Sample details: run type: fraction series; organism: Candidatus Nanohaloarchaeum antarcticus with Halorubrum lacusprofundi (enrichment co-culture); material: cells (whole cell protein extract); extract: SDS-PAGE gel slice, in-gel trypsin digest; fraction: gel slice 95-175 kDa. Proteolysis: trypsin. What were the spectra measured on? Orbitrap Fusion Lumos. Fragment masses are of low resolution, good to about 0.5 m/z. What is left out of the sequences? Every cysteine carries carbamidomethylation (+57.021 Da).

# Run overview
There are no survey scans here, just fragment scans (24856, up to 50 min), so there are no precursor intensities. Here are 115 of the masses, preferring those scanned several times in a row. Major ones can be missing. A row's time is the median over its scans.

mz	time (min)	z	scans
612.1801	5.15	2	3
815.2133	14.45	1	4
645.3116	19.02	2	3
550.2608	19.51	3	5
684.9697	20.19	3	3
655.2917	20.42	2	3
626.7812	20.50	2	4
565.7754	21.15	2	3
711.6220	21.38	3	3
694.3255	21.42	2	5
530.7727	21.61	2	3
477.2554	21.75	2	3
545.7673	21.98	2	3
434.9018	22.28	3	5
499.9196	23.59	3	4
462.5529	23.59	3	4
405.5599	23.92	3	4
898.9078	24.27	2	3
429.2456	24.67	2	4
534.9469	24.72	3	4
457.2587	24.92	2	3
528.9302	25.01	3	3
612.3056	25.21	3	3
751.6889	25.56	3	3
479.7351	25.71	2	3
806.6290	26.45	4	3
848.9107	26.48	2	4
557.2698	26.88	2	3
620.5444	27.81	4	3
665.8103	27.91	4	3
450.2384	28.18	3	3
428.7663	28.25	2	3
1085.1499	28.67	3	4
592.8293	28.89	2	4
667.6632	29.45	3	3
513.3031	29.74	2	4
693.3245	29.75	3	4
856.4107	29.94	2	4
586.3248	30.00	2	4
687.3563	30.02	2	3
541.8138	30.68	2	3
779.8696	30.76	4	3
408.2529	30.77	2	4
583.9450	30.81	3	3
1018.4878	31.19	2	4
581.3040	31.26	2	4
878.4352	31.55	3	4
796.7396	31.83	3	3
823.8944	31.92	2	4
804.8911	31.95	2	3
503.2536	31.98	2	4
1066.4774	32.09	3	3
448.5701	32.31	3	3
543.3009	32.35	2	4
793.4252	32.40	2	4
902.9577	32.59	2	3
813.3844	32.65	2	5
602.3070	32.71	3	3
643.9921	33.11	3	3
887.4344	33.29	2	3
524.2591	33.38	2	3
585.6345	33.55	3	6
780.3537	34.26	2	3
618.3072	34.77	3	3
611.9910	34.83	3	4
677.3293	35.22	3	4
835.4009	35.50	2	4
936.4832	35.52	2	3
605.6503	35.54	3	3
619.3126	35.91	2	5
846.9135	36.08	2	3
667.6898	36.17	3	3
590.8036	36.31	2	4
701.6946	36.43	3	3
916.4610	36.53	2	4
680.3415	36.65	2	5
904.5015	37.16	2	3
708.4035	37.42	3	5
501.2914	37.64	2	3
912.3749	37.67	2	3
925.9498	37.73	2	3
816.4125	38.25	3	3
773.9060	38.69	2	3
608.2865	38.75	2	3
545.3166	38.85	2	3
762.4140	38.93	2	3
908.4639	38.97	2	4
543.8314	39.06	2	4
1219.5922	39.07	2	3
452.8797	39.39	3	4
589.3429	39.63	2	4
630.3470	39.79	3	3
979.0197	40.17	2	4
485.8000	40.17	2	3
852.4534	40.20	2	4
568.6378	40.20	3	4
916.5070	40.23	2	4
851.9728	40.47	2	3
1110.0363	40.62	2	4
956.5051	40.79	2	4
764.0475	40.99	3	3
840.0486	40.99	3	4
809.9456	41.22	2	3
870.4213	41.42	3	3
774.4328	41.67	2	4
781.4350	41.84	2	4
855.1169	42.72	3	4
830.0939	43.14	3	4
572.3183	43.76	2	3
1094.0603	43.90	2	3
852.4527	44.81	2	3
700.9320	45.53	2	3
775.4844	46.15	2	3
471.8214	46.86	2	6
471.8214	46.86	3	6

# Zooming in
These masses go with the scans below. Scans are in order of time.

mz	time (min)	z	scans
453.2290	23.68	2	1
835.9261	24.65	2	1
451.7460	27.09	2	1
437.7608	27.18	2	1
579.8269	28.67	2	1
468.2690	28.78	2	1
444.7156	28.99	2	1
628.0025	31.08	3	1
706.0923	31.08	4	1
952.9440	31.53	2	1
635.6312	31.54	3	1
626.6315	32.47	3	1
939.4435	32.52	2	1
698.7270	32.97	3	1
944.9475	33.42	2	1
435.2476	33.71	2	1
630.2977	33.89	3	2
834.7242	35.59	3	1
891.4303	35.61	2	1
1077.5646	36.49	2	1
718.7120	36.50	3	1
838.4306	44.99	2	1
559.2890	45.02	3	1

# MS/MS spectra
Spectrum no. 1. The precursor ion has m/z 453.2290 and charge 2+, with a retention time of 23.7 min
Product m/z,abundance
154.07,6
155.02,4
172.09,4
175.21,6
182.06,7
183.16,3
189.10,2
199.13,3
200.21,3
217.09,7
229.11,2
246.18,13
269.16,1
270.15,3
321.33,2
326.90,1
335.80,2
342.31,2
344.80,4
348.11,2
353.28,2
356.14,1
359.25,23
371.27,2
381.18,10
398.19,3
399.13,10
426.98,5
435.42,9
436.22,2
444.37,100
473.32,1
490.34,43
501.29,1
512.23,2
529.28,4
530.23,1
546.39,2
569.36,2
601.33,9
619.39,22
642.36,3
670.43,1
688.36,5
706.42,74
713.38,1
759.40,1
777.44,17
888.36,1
Matched peaks:
ion	m/z
y(1)	175.21
y(2)	246.18
y(3)	359.25
y(4)	490.34
y(5)	619.39
y(6)	706.42
y(7)	777.44
y(3)-NH3	342.31
y(5)-H2O	601.33
y(6)-H2O	688.36
y(6)-H2O(2+)	344.80
b(2)-H2O	182.06
b(3)-NH3	270.15
b(4)-H2O	398.19
b(4)-NH3	399.13
b(5)-H2O	529.28
b(6)-H2O	642.36
b(7)-H2O	713.38
a(2)	172.09
p-H2O(2+)	444.37
Top hit: QASEMLAR (confidence 99%)

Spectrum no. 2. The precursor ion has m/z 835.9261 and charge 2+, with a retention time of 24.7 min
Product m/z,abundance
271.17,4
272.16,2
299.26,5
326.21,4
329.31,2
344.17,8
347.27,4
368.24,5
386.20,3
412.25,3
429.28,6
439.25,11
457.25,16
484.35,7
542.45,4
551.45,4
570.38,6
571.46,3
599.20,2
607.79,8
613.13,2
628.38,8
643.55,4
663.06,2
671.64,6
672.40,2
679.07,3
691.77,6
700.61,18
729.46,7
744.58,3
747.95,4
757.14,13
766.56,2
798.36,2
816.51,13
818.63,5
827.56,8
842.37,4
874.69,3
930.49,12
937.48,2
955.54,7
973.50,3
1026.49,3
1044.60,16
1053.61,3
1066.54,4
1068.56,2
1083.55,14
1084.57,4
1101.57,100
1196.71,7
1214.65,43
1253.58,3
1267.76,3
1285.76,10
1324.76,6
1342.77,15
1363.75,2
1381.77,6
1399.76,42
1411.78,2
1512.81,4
Matched peaks:
ion	m/z
y(3)	347.27
y(4)	484.35
y(6)	628.38
y(7)	729.46
y(8)	816.51
y(9)	930.49
y(10)	1044.60
y(11)	1101.57
y(11)(2+)	551.45
y(12)	1214.65
y(13)	1285.76
y(13)(2+)	643.55
y(14)	1342.77
y(15)	1399.76
y(15)(2+)	700.61
y(16)	1512.81
y(16)(2+)	757.14
b(5)	386.20
b(6)	457.25
b(7)	570.38
b(16)	1411.78
y(12)-H2O	1196.71
y(13)-H2O	1267.76
y(15)-H2O	1381.77
b(5)-H2O	368.24
b(6)-H2O	439.25
a(6)	429.28
b(13)-NH3 or y(11)-H2O	1083.55
Top hit: SAIGGAIGNNSTGSHSLK (confidence 95%)

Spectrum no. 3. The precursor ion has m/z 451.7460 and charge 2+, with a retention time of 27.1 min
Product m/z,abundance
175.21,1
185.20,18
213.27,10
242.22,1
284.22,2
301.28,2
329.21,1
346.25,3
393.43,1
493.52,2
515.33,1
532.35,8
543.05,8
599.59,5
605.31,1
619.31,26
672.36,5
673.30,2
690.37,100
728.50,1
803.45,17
Matched peaks:
ion	m/z
y(1)	175.21
y(3)	346.25
y(4)	532.35
y(5)	619.31
y(6)	690.37
y(7)	803.45
b(2)	213.27
b(3)	284.22
b(7)	728.50
y(6)-H2O	672.36
a(2)	185.20
Top hit: VLASWNGR (confidence 99%)

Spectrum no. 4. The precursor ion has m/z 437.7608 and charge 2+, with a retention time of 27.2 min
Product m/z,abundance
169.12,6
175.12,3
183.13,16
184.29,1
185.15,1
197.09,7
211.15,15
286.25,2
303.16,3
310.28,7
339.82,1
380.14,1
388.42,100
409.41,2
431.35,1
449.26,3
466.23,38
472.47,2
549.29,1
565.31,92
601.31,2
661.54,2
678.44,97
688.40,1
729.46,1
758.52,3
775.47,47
Matched peaks:
ion	m/z
y(1)	175.12
y(2)	303.16
y(3)	466.23
y(4)	565.31
y(5)	678.44
y(6)	775.47
y(6)(2+)	388.42
b(2)	197.09
b(3)	310.28
y(3)-NH3	449.26
y(6)-NH3	758.52
a(2)	169.12
Top hit: VPLVYQR (confidence 99%)

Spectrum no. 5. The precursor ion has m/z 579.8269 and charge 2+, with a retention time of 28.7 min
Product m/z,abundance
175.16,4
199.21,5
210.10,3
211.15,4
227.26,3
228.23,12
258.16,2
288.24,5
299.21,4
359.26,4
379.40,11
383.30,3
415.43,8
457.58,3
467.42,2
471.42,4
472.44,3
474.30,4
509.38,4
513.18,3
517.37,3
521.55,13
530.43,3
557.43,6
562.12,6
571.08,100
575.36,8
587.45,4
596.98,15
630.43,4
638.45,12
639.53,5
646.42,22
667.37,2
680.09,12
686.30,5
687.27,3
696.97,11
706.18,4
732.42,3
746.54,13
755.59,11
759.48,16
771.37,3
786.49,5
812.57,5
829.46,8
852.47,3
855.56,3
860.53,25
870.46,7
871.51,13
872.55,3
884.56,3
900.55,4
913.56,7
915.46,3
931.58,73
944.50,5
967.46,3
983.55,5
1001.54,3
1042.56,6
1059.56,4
Matched peaks:
ion	m/z
y(1)	175.16
y(3)	359.26
y(4)	474.30
y(5)	575.36
y(5)(2+)	288.24
y(6)	646.42
y(7)	759.48
y(8)	860.53
y(9)	931.58
y(10)	1059.56
y(10)(2+)	530.43
b(2)	228.23
b(3)	299.21
y(5)-H2O	557.43
y(10)-NH3	1042.56
y(10)-H2O(2+)	521.55
b(2)-H2O	210.10
b(2)-NH3	211.15
b(4)-NH3	383.30
b(7)-H2O	667.37
b(10)-NH3	967.46
p-H2O(2+)	571.08
Top hit: VQATLATDIAR (confidence 99%)

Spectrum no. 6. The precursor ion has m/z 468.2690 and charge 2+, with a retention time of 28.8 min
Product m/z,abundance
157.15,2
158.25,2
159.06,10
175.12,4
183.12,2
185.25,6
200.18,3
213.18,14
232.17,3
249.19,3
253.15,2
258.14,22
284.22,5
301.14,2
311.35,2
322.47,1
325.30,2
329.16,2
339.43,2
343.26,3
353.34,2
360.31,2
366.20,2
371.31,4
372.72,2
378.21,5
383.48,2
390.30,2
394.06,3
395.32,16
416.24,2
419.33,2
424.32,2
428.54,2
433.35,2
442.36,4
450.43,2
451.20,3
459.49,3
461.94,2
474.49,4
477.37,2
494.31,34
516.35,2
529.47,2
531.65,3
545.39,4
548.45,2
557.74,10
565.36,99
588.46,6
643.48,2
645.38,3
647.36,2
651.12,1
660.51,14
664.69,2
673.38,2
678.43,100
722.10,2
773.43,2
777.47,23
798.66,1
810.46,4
Matched peaks:
ion	m/z
y(1)	175.12
y(2)	232.17
y(3)	395.32
y(4)	494.31
y(5)	565.36
y(6)	678.43
y(7)	777.47
b(2)	159.06
b(3)	258.14
b(4)	371.31
b(5)	442.36
y(1)-H2O	157.15
y(3)-NH3	378.21
y(4)-NH3	477.37
y(6)-H2O	660.51
b(4)-H2O	353.34
a(4)	343.26
Top hit: SAVLAVYGR (confidence 99%)

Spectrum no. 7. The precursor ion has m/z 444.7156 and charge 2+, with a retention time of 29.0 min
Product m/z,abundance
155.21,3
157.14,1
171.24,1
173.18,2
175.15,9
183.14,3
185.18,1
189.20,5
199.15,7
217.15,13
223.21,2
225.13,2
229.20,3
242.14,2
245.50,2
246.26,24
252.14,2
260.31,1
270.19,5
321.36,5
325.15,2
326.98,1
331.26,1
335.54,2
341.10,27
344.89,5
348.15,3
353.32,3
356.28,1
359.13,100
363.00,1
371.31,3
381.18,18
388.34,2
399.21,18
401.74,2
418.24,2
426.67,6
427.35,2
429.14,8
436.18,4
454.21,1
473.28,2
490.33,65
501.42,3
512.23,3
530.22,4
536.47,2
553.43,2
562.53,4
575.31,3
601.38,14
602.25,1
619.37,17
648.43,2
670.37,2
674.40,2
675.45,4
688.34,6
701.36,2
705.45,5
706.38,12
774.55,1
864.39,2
Against scan 1, the neutral mass is about 17.03 Da lighter. Shared peaks include that scan's y(1), y(2), y(3), y(4), y(5) and y(6).
Matched peaks:
ion	m/z
y(1)	175.15
y(2)	246.26
y(3)	359.13
y(4)	490.33
y(5)	619.37
y(6)	706.38
b(2)	183.14
b(3)	270.19
b(4)	399.21
b(5)	530.22
y(2)-NH3	229.20
y(5)-H2O	601.38
y(6)-H2O	688.34
b(3)-H2O	252.14
b(4)-H2O	381.18
b(5)-H2O	512.23
a(2)	155.21
a(3)	242.14
y(5)-H2O iso1	602.25
Top hit: (-17.03)-QASEMLAR (confidence 99%)

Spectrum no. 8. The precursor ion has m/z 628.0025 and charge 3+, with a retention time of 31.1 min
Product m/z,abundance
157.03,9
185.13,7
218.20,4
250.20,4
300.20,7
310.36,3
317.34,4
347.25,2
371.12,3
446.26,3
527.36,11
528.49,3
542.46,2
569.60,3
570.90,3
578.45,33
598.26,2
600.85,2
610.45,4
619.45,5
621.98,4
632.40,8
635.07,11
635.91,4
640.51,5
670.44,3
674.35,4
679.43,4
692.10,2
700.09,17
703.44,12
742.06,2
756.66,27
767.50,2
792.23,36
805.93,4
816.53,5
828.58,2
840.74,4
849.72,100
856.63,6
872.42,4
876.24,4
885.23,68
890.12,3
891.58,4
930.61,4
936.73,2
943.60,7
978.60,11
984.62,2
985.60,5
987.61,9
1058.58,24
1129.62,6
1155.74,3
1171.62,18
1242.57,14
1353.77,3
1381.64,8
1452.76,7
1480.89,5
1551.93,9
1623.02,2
Matched peaks:
ion	m/z
y(2)	218.20
y(3)	317.34
y(5)	527.36
y(6)	640.51
y(10)	984.62
y(11)(2+)	570.90
y(12)(2+)	635.07
y(13)(2+)	700.09
y(14)(2+)	756.66
y(15)(2+)	792.23
y(16)(2+)	849.72
y(17)(2+)	885.23
b(2)	185.13
b(4)	371.12
b(12)	1242.57
b(14)	1452.76
y(13)-NH3	1381.64
a(2)	157.03
y(5) iso1	528.49
Top hit: IADALEERGGDDIPIVAK (confidence 99%)

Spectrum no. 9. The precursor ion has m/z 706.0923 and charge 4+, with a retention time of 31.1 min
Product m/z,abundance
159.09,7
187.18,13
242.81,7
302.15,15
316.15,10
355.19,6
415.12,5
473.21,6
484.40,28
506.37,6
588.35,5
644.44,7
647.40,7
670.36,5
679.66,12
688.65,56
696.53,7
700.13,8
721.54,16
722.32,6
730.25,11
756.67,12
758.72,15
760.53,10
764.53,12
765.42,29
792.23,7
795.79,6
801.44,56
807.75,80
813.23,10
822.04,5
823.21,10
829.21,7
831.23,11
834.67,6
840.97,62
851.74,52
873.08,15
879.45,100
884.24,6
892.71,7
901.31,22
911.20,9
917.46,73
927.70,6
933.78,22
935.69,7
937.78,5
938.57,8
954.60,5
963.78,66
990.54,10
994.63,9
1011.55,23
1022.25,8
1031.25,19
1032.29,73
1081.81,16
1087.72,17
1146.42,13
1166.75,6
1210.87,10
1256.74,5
Matched peaks:
ion	m/z
y(4)	484.40
y(4)(2+)	242.81
y(5)	647.40
y(6)	760.53
y(8)	990.54
y(10)	1256.74
y(12)(2+)	756.67
y(13)(2+)	813.23
y(16)(2+)	963.78
y(17)(2+)	1032.29
y(17)(3+)	688.65
y(18)(2+)	1081.81
y(18)(3+)	721.54
y(19)(2+)	1146.42
y(19)(3+)	764.53
y(20)(2+)	1210.87
y(20)(3+)	807.75
y(23)(3+)	917.46
b(2)	187.18
b(3)	302.15
b(15)(2+)	851.74
b(18)(2+)	1031.25
b(19)(2+)	1087.72
y(16)-H2O(2+)	954.60
b(18)-H2O(2+)	1022.25
a(2)	159.09
Top hit: ADDVEEVHGDEIVRHEDDLYPVIR selected as M+1 (confidence 99%)

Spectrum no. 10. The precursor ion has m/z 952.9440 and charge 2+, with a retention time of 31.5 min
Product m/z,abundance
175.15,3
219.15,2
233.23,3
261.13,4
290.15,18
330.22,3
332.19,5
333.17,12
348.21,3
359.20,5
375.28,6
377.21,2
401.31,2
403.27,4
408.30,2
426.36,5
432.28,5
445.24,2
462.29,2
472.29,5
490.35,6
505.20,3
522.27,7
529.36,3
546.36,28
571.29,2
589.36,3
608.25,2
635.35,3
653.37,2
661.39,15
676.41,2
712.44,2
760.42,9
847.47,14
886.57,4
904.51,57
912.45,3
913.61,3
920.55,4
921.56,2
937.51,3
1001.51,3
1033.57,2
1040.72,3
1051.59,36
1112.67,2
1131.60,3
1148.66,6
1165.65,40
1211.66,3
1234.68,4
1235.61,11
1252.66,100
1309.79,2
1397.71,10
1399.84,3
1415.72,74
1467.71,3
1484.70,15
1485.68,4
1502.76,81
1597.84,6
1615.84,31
Matched peaks:
ion	m/z
y(1)	175.15
y(3)	333.17
y(4)	432.28
y(5)	546.36
y(6)	661.39
y(7)	760.42
y(8)	847.47
y(9)	904.51
y(10)	1051.59
y(11)	1165.65
y(12)	1252.66
y(13)	1415.72
y(14)	1502.76
y(15)	1615.84
b(3)	290.15
b(4)	403.27
b(5)	490.35
b(6)	653.37
b(9)	1001.51
y(5)-NH3	529.36
y(9)-H2O	886.57
y(10)-H2O	1033.57
y(11)-NH3	1148.66
y(12)-H2O	1234.68
y(12)-NH3	1235.61
y(13)-H2O	1397.71
y(14)-H2O	1484.70
y(15)-H2O	1597.84
b(5)-H2O	472.29
b(6)-H2O	635.35
a(4)	375.28
a(5)	462.29
a(7)	712.44
Top hit: AAM(+15.99)LSYSNFGSVDNVGTR (confidence 99%)

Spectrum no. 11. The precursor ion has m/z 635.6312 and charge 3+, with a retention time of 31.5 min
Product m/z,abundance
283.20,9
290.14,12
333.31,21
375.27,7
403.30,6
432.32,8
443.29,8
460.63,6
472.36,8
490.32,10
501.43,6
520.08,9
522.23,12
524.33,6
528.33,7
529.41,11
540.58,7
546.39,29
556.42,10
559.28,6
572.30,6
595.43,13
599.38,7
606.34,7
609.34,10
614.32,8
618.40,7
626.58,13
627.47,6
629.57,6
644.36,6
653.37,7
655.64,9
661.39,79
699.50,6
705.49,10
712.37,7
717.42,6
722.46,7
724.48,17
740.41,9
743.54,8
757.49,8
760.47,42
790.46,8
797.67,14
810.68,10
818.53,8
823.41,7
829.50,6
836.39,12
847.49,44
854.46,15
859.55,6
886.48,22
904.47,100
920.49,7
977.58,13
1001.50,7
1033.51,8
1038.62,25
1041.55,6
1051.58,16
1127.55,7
Same neutral mass as scan 10, in a different charge state and at about the same time. Shared peaks include scan 10's y(3), y(4), y(5), y(6), y(7), y(8), y(9) and y(10).
Matched peaks:
ion	m/z
y(3)	333.31
y(4)	432.32
y(5)	546.39
y(6)	661.39
y(7)	760.47
y(8)	847.49
y(9)	904.47
y(10)	1051.58
b(3)	290.14
b(4)	403.30
b(5)	490.32
b(6)	653.37
b(7)	740.41
b(8)	854.46
b(9)	1001.50
b(9)(2+)	501.43
y(5)-H2O	528.33
y(6)-NH3	644.36
y(8)-H2O	829.50
y(9)-H2O	886.48
b(5)-H2O	472.36
b(7)-H2O	722.46
b(8)-H2O	836.39
b(11)-H2O	1127.55
a(4)	375.27
a(7)	712.37
Top hit: AAM(+15.99)LSYSNFGSVDNVGTR (confidence 99%)

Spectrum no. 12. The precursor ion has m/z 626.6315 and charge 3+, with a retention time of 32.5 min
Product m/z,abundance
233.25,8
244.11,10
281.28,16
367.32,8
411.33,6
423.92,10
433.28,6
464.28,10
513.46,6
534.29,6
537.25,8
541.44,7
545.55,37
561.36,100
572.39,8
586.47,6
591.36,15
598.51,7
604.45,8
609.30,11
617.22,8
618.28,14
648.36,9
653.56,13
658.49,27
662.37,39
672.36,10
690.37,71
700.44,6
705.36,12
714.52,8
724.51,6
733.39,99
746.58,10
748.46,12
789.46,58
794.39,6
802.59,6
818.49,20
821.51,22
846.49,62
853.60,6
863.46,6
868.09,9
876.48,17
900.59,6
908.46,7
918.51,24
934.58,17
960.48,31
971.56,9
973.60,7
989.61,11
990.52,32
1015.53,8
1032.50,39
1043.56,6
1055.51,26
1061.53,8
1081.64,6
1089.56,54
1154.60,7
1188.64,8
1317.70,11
Matched peaks:
ion	m/z
y(4)	464.28
y(5)	561.36
y(5)(2+)	281.28
y(6)	690.37
y(7)	789.46
y(8)	918.51
y(9)	1032.50
y(11)(2+)	609.30
y(14)(2+)	746.58
b(4)	534.29
b(5)	591.36
b(6)	662.37
b(7)	733.39
b(7)(2+)	367.32
b(8)	846.49
b(8)(2+)	423.92
b(9)	960.48
b(10)	1089.56
b(10)(2+)	545.55
b(11)	1188.64
b(12)	1317.70
y(6)-H2O	672.36
y(8)-H2O	900.59
y(9)-NH3	1015.53
a(2)	244.11
a(7)	705.36
Top hit: RDDFGAALNEVEPSAMR (confidence 99%)

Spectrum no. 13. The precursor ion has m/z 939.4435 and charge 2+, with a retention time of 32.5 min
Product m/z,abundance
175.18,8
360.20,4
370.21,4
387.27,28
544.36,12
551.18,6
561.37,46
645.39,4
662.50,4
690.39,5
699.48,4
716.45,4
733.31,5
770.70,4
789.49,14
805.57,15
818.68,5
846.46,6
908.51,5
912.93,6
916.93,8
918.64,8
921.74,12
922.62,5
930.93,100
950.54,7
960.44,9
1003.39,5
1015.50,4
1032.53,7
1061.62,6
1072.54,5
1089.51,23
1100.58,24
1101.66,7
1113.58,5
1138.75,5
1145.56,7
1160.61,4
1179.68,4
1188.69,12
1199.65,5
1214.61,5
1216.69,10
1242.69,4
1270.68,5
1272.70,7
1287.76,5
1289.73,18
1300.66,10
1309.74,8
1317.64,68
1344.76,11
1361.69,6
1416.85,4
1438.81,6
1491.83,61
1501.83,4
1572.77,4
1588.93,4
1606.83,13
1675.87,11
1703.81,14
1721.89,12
Same neutral mass as scan 12, at another charge and at about the same time. Shared peaks include that scan's b(10), b(11), b(12), y(5), y(6), y(7), y(8) and y(9).
Matched peaks:
ion	m/z
y(1)	175.18
y(5)	561.37
y(6)	690.39
y(7)	789.49
y(8)	918.64
y(9)	1032.53
y(10)	1145.56
y(11)	1216.69
y(12)	1287.76
y(13)	1344.76
y(14)	1491.83
y(15)	1606.83
y(16)	1721.89
b(3)	387.27
b(6)	662.50
b(7)	733.31
b(8)	846.46
b(9)	960.44
b(10)	1089.51
b(11)	1188.69
b(12)	1317.64
b(14)	1501.83
b(15)	1572.77
b(16)	1703.81
y(3)-NH3	360.20
y(5)-NH3	544.36
y(9)-NH3	1015.50
y(11)-NH3	1199.65
y(12)-NH3	1270.68
y(15)-H2O	1588.93
b(3)-NH3	370.21
b(6)-NH3	645.39
b(7)-NH3	716.45
b(10)-NH3	1072.54
b(12)-NH3	1300.66
a(10)	1061.62
a(11)	1160.61
a(12)	1289.73
a(16)	1675.87
p-H2O(2+)	930.93
Top hit: RDDFGAALNEVEPSAMR (confidence 99%)

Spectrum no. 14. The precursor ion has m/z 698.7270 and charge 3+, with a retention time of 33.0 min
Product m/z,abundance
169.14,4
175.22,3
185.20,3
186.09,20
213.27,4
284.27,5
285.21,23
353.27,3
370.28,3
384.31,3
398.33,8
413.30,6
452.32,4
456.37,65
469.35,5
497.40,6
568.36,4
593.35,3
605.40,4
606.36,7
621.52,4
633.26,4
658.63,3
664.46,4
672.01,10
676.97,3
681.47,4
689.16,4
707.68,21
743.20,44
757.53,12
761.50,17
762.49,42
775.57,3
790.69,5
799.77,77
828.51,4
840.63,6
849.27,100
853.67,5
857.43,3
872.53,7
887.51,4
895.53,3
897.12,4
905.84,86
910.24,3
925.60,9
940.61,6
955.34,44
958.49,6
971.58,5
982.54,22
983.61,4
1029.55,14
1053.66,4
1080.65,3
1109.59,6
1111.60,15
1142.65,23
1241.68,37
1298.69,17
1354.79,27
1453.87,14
Matched peaks:
ion	m/z
y(1)	175.22
y(4)	456.37
y(7)	757.53
y(8)	872.53
y(9)	971.58
y(11)	1241.68
y(11)(2+)	621.52
y(12)(2+)	672.01
y(13)(2+)	707.68
y(14)(2+)	743.20
y(15)(2+)	799.77
y(16)(2+)	849.27
y(17)(2+)	905.84
y(18)(2+)	955.34
b(2)	186.09
b(3)	285.21
b(4)	398.33
b(5)	497.40
b(7)	681.47
b(9)	853.67
b(15)(2+)	762.49
b(2)-NH3	169.14
b(6)-NH3	593.35
b(7)-NH3	664.46
a(5)	469.35
Top hit: GQVIVIAATNRVDSVDPALR (confidence 99%)

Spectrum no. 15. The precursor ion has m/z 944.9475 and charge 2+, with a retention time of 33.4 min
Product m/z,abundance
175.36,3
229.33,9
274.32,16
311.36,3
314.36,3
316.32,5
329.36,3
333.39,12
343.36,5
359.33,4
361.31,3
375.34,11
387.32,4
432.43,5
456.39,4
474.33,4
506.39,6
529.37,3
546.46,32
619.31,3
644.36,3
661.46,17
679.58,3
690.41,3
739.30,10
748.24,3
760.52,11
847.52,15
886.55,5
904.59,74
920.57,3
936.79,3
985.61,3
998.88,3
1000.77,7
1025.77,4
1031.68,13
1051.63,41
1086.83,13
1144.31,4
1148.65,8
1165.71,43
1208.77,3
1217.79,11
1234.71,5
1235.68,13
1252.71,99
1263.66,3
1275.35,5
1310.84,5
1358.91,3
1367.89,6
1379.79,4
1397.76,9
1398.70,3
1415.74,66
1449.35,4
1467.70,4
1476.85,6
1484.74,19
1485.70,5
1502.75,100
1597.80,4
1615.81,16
Relative to scan 11, this peptide measures about 15.99 Da lighter. Recurring here: that scan's y(3), y(4), y(5), y(6), y(7), y(8), y(9) and y(10). Moved by the same mass: scan 11's b(3) to 274.32, b(4) to 387.32, b(5) to 474.33, b(9) to 985.61.
Matched peaks:
ion	m/z
y(1)	175.36
y(3)	333.39
y(4)	432.43
y(5)	546.46
y(6)	661.46
y(7)	760.52
y(8)	847.52
y(9)	904.59
y(10)	1051.63
y(11)	1165.71
y(12)	1252.71
y(13)	1415.74
y(14)	1502.75
y(15)	1615.81
b(3)	274.32
b(4)	387.32
b(5)	474.33
b(9)	985.61
y(3)-NH3	316.32
y(5)-NH3	529.37
y(6)-NH3	644.36
y(9)-H2O	886.55
y(11)-NH3	1148.65
y(12)-H2O	1234.71
y(12)-NH3	1235.68
y(13)-H2O	1397.76
y(14)-H2O	1484.74
y(15)-H2O	1597.80
b(5)-H2O	456.39
b(6)-H2O	619.31
a(4)	359.33
Top hit: AAMLSYSNFGSVDNVGTR (confidence 99%)

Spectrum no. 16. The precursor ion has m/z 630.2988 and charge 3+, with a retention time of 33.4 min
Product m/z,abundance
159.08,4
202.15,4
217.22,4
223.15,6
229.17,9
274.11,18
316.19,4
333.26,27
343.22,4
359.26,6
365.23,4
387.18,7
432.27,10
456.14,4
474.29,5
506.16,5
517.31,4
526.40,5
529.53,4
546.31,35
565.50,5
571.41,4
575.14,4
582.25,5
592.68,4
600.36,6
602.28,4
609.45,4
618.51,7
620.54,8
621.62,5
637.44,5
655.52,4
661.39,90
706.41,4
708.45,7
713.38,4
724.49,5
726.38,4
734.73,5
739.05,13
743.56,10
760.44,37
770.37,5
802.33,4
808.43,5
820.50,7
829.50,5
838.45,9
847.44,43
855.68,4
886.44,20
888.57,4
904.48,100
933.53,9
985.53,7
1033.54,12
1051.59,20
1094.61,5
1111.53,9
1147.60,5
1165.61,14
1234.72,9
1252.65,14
The same neutral mass as scan 15, at another charge and at about the same time. Recurring here: that scan's y(5), y(6), y(7), y(8), y(9), y(10), y(11) and y(12).
Matched peaks:
ion	m/z
y(3)	333.26
y(4)	432.27
y(5)	546.31
y(6)	661.39
y(7)	760.44
y(8)	847.44
y(9)	904.48
y(10)	1051.59
y(10)(2+)	526.40
y(11)	1165.61
y(12)	1252.65
y(13)(2+)	708.45
y(15)(2+)	808.43
b(3)	274.11
b(4)	387.18
b(5)	474.29
b(6)	637.44
b(7)	724.49
b(8)	838.45
b(9)	985.53
y(3)-NH3	316.19
y(8)-H2O	829.50
y(9)-H2O	886.44
y(10)-H2O	1033.54
y(10)-H2O(2+)	517.31
y(11)-H2O	1147.60
b(7)-H2O	706.41
b(8)-H2O	820.50
b(11)-H2O	1111.53
a(4)	359.26
Top hit: AAMLSYSNFGSVDNVGTR (confidence 99%)

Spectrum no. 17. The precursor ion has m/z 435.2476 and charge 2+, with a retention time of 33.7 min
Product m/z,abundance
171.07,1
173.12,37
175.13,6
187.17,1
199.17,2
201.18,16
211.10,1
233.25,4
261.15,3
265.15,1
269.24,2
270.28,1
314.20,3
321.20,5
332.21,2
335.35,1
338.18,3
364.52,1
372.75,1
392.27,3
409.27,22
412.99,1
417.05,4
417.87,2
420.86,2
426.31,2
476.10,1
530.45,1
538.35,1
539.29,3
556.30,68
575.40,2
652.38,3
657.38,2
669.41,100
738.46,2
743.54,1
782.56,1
Matched peaks:
ion	m/z
y(1)	175.13
y(2)	338.18
y(3)	409.27
y(4)	556.30
y(5)	669.41
b(2)	201.18
b(3)	314.20
y(2)-NH3	321.20
y(4)-NH3	539.29
y(5)-NH3	652.38
a(2)	173.12
Top hit: SLLFAYR (confidence 99%)

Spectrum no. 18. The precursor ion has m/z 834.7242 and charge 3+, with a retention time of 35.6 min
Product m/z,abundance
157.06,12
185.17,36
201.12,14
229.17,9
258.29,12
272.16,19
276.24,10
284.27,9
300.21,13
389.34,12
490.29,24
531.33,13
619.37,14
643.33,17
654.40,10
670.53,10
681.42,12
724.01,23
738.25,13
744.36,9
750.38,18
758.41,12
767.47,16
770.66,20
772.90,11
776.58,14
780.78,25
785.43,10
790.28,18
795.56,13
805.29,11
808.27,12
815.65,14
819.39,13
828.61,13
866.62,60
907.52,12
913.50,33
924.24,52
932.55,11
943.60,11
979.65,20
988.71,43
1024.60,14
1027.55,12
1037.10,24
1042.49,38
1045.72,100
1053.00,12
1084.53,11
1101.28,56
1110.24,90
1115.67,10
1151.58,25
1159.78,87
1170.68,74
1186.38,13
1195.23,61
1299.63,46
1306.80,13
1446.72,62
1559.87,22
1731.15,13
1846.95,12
Matched peaks:
ion	m/z
y(2)	276.24
y(3)	389.34
y(4)	490.29
y(5)	619.37
y(6)	750.38
y(7)	913.50
y(8)	1042.49
y(9)	1170.68
y(10)	1299.63
y(11)	1446.72
y(11)(2+)	724.01
y(12)	1559.87
y(12)(2+)	780.78
y(14)(2+)	866.62
y(15)	1846.95
y(15)(2+)	924.24
y(16)(2+)	988.71
y(17)(2+)	1045.72
y(18)(2+)	1110.24
y(19)(2+)	1159.78
y(20)(2+)	1195.23
b(2)	185.17
b(3)	284.27
b(14)(2+)	795.56
y(16)-H2O(2+)	979.65
Top hit: IAVENEDGDIFEKEYMETLEK (confidence 99%)

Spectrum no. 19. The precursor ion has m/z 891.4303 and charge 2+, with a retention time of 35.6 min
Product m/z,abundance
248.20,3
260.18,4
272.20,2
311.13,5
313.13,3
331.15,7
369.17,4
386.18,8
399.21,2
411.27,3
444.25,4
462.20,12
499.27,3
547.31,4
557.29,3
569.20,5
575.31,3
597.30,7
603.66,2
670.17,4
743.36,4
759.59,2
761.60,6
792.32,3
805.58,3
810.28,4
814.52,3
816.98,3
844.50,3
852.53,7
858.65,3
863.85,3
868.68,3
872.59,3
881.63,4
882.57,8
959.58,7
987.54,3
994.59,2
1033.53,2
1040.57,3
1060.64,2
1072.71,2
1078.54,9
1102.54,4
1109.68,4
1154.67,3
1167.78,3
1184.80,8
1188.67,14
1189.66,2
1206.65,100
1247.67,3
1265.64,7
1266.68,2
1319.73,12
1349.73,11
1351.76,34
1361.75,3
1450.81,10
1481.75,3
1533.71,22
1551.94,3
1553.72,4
Matched peaks: none made
Top hit: none found

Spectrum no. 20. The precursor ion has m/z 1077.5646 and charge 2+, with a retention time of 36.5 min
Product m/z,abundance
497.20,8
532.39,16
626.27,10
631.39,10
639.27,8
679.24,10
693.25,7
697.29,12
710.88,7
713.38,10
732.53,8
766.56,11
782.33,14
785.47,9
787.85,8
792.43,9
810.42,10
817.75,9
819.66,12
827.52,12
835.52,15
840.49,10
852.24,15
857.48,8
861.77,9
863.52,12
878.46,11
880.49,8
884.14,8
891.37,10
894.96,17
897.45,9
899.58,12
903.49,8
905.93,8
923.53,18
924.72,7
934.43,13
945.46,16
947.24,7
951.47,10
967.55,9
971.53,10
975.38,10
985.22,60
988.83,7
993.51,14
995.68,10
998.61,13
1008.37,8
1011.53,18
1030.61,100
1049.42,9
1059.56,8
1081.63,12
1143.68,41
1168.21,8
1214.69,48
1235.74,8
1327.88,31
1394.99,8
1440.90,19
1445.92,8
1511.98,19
Matched peaks:
ion	m/z
y(5)	532.39
y(6)	631.39
y(7)	732.53
y(8)	819.66
y(10)	1030.61
y(11)	1143.68
y(12)	1214.69
y(13)	1327.88
y(14)	1440.90
y(15)	1511.98
b(9)	827.52
b(11)	1011.53
b(6)-NH3	497.20
b(7)-NH3	626.27
b(8)-NH3	697.29
b(9)-NH3	810.42
b(10)-NH3	923.53
b(11)-H2O	993.51
b(10)-NH3 iso1	924.72
Top hit: GGGPMNEALLALPNSTVTGQVK (confidence 99%)

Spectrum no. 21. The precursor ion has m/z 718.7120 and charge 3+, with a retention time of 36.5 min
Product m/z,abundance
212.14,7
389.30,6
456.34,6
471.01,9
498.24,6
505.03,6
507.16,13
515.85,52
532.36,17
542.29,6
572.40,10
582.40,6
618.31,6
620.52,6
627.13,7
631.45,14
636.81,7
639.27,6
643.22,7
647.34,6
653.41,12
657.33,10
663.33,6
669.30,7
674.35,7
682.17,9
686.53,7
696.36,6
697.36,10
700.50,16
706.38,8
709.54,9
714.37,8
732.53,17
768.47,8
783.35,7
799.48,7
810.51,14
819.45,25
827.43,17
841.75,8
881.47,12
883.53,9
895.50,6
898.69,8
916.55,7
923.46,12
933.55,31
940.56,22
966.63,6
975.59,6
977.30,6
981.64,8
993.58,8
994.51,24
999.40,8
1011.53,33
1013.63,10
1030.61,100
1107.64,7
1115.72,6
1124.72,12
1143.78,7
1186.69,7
The same neutral mass as scan 20, in a different charge state and at about the same time. Recurring here: scan 20's b(9), b(11), y(5), y(6), y(7), y(8), y(10) and y(11).
Matched peaks:
ion	m/z
y(5)	532.36
y(6)	631.45
y(7)	732.53
y(8)	819.45
y(9)	933.55
y(10)	1030.61
y(10)(2+)	515.85
y(11)	1143.78
y(11)(2+)	572.40
b(7)	643.22
b(8)	714.37
b(9)	827.43
b(10)	940.56
b(10)(2+)	471.01
b(11)	1011.53
b(12)	1124.72
y(9)-NH3	916.55
y(10)-NH3	1013.63
b(8)-H2O	696.36
b(8)-NH3	697.36
b(10)-NH3	923.46
b(11)-H2O	993.58
b(11)-NH3	994.51
b(12)-NH3	1107.64
a(9)	799.48
Top hit: GGGPMNEALLALPNSTVTGQVK (confidence 99%)

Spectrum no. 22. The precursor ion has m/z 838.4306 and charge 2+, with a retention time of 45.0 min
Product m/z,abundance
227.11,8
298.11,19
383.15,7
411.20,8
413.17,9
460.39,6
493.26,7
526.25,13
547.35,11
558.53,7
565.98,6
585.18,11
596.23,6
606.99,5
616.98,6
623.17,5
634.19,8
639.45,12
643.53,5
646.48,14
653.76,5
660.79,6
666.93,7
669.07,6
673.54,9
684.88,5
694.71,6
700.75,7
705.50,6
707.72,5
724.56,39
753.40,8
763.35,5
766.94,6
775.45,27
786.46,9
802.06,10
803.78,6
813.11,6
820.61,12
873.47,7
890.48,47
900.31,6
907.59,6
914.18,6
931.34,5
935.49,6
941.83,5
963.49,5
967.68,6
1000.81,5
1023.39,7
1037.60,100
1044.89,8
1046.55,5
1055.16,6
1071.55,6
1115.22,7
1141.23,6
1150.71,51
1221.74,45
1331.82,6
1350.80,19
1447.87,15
Matched peaks:
ion	m/z
y(4)	460.39
y(5)	547.35
y(6)	646.48
y(7)	775.45
y(8)	890.48
y(9)	1037.60
y(10)	1150.71
y(11)	1221.74
y(12)	1350.80
y(13)	1447.87
y(13)(2+)	724.56
b(5)	526.25
b(6)	639.45
b(7)	786.46
a(3)	298.11
Top hit: LDPEALFDEVSALTR (confidence 99%)

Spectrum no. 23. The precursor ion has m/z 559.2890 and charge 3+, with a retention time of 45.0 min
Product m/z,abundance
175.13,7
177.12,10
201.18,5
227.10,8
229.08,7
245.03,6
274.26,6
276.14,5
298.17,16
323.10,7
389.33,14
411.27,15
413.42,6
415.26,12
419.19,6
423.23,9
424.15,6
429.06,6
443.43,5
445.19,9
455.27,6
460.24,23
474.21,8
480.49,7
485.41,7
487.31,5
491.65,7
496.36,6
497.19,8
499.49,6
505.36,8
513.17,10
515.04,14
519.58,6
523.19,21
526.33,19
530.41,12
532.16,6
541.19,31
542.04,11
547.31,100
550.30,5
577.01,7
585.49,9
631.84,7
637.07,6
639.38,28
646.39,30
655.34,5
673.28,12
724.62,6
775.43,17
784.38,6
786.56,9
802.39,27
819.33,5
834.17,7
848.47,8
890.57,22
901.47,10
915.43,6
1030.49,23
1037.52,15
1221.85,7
Same neutral mass as scan 22, in a different charge state and at about the same time. Shared peaks include that scan's b(7), y(4), y(5), y(6), y(7), y(8), y(9) and y(13)(2+).
Matched peaks:
ion	m/z
y(1)	175.13
y(2)	276.14
y(3)	389.33
y(4)	460.24
y(5)	547.31
y(5)(2+)	274.26
y(6)	646.39
y(7)	775.43
y(8)	890.57
y(9)	1037.52
y(9)(2+)	519.58
y(13)(2+)	724.62
b(2)	229.08
b(4)	455.27
b(5)	526.33
b(6)	639.38
b(7)	786.56
b(8)	901.47
b(9)	1030.49
a(2)	201.18
a(3)	298.17
Top hit: LDPEALFDEVSALTR (confidence 99%)

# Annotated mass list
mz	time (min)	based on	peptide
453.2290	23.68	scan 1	QASEMLAR
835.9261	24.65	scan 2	SAIGGAIGNNSTGSHSLK
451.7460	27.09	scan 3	VLASWNGR
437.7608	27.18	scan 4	VPLVYQR
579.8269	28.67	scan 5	VQATLATDIAR
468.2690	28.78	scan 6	SAVLAVYGR
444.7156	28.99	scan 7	(-17.03)-QASEMLAR
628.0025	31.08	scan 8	IADALEERGGDDIPIVAK
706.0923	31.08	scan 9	ADDVEEVHGDEIVRHEDDLYPVIR selected as M+1
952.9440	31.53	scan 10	AAM(+15.99)LSYSNFGSVDNVGTR
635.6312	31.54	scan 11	AAM(+15.99)LSYSNFGSVDNVGTR
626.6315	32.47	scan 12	RDDFGAALNEVEPSAMR
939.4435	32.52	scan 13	RDDFGAALNEVEPSAMR
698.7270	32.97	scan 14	GQVIVIAATNRVDSVDPALR
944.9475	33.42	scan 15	AAMLSYSNFGSVDNVGTR
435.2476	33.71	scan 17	SLLFAYR
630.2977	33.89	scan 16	AAMLSYSNFGSVDNVGTR
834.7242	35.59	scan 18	IAVENEDGDIFEKEYMETLEK
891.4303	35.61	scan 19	unlabelled
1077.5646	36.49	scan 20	GGGPMNEALLALPNSTVTGQVK
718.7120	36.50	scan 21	GGGPMNEALLALPNSTVTGQVK
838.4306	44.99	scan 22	LDPEALFDEVSALTR
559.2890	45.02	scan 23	LDPEALFDEVSALTR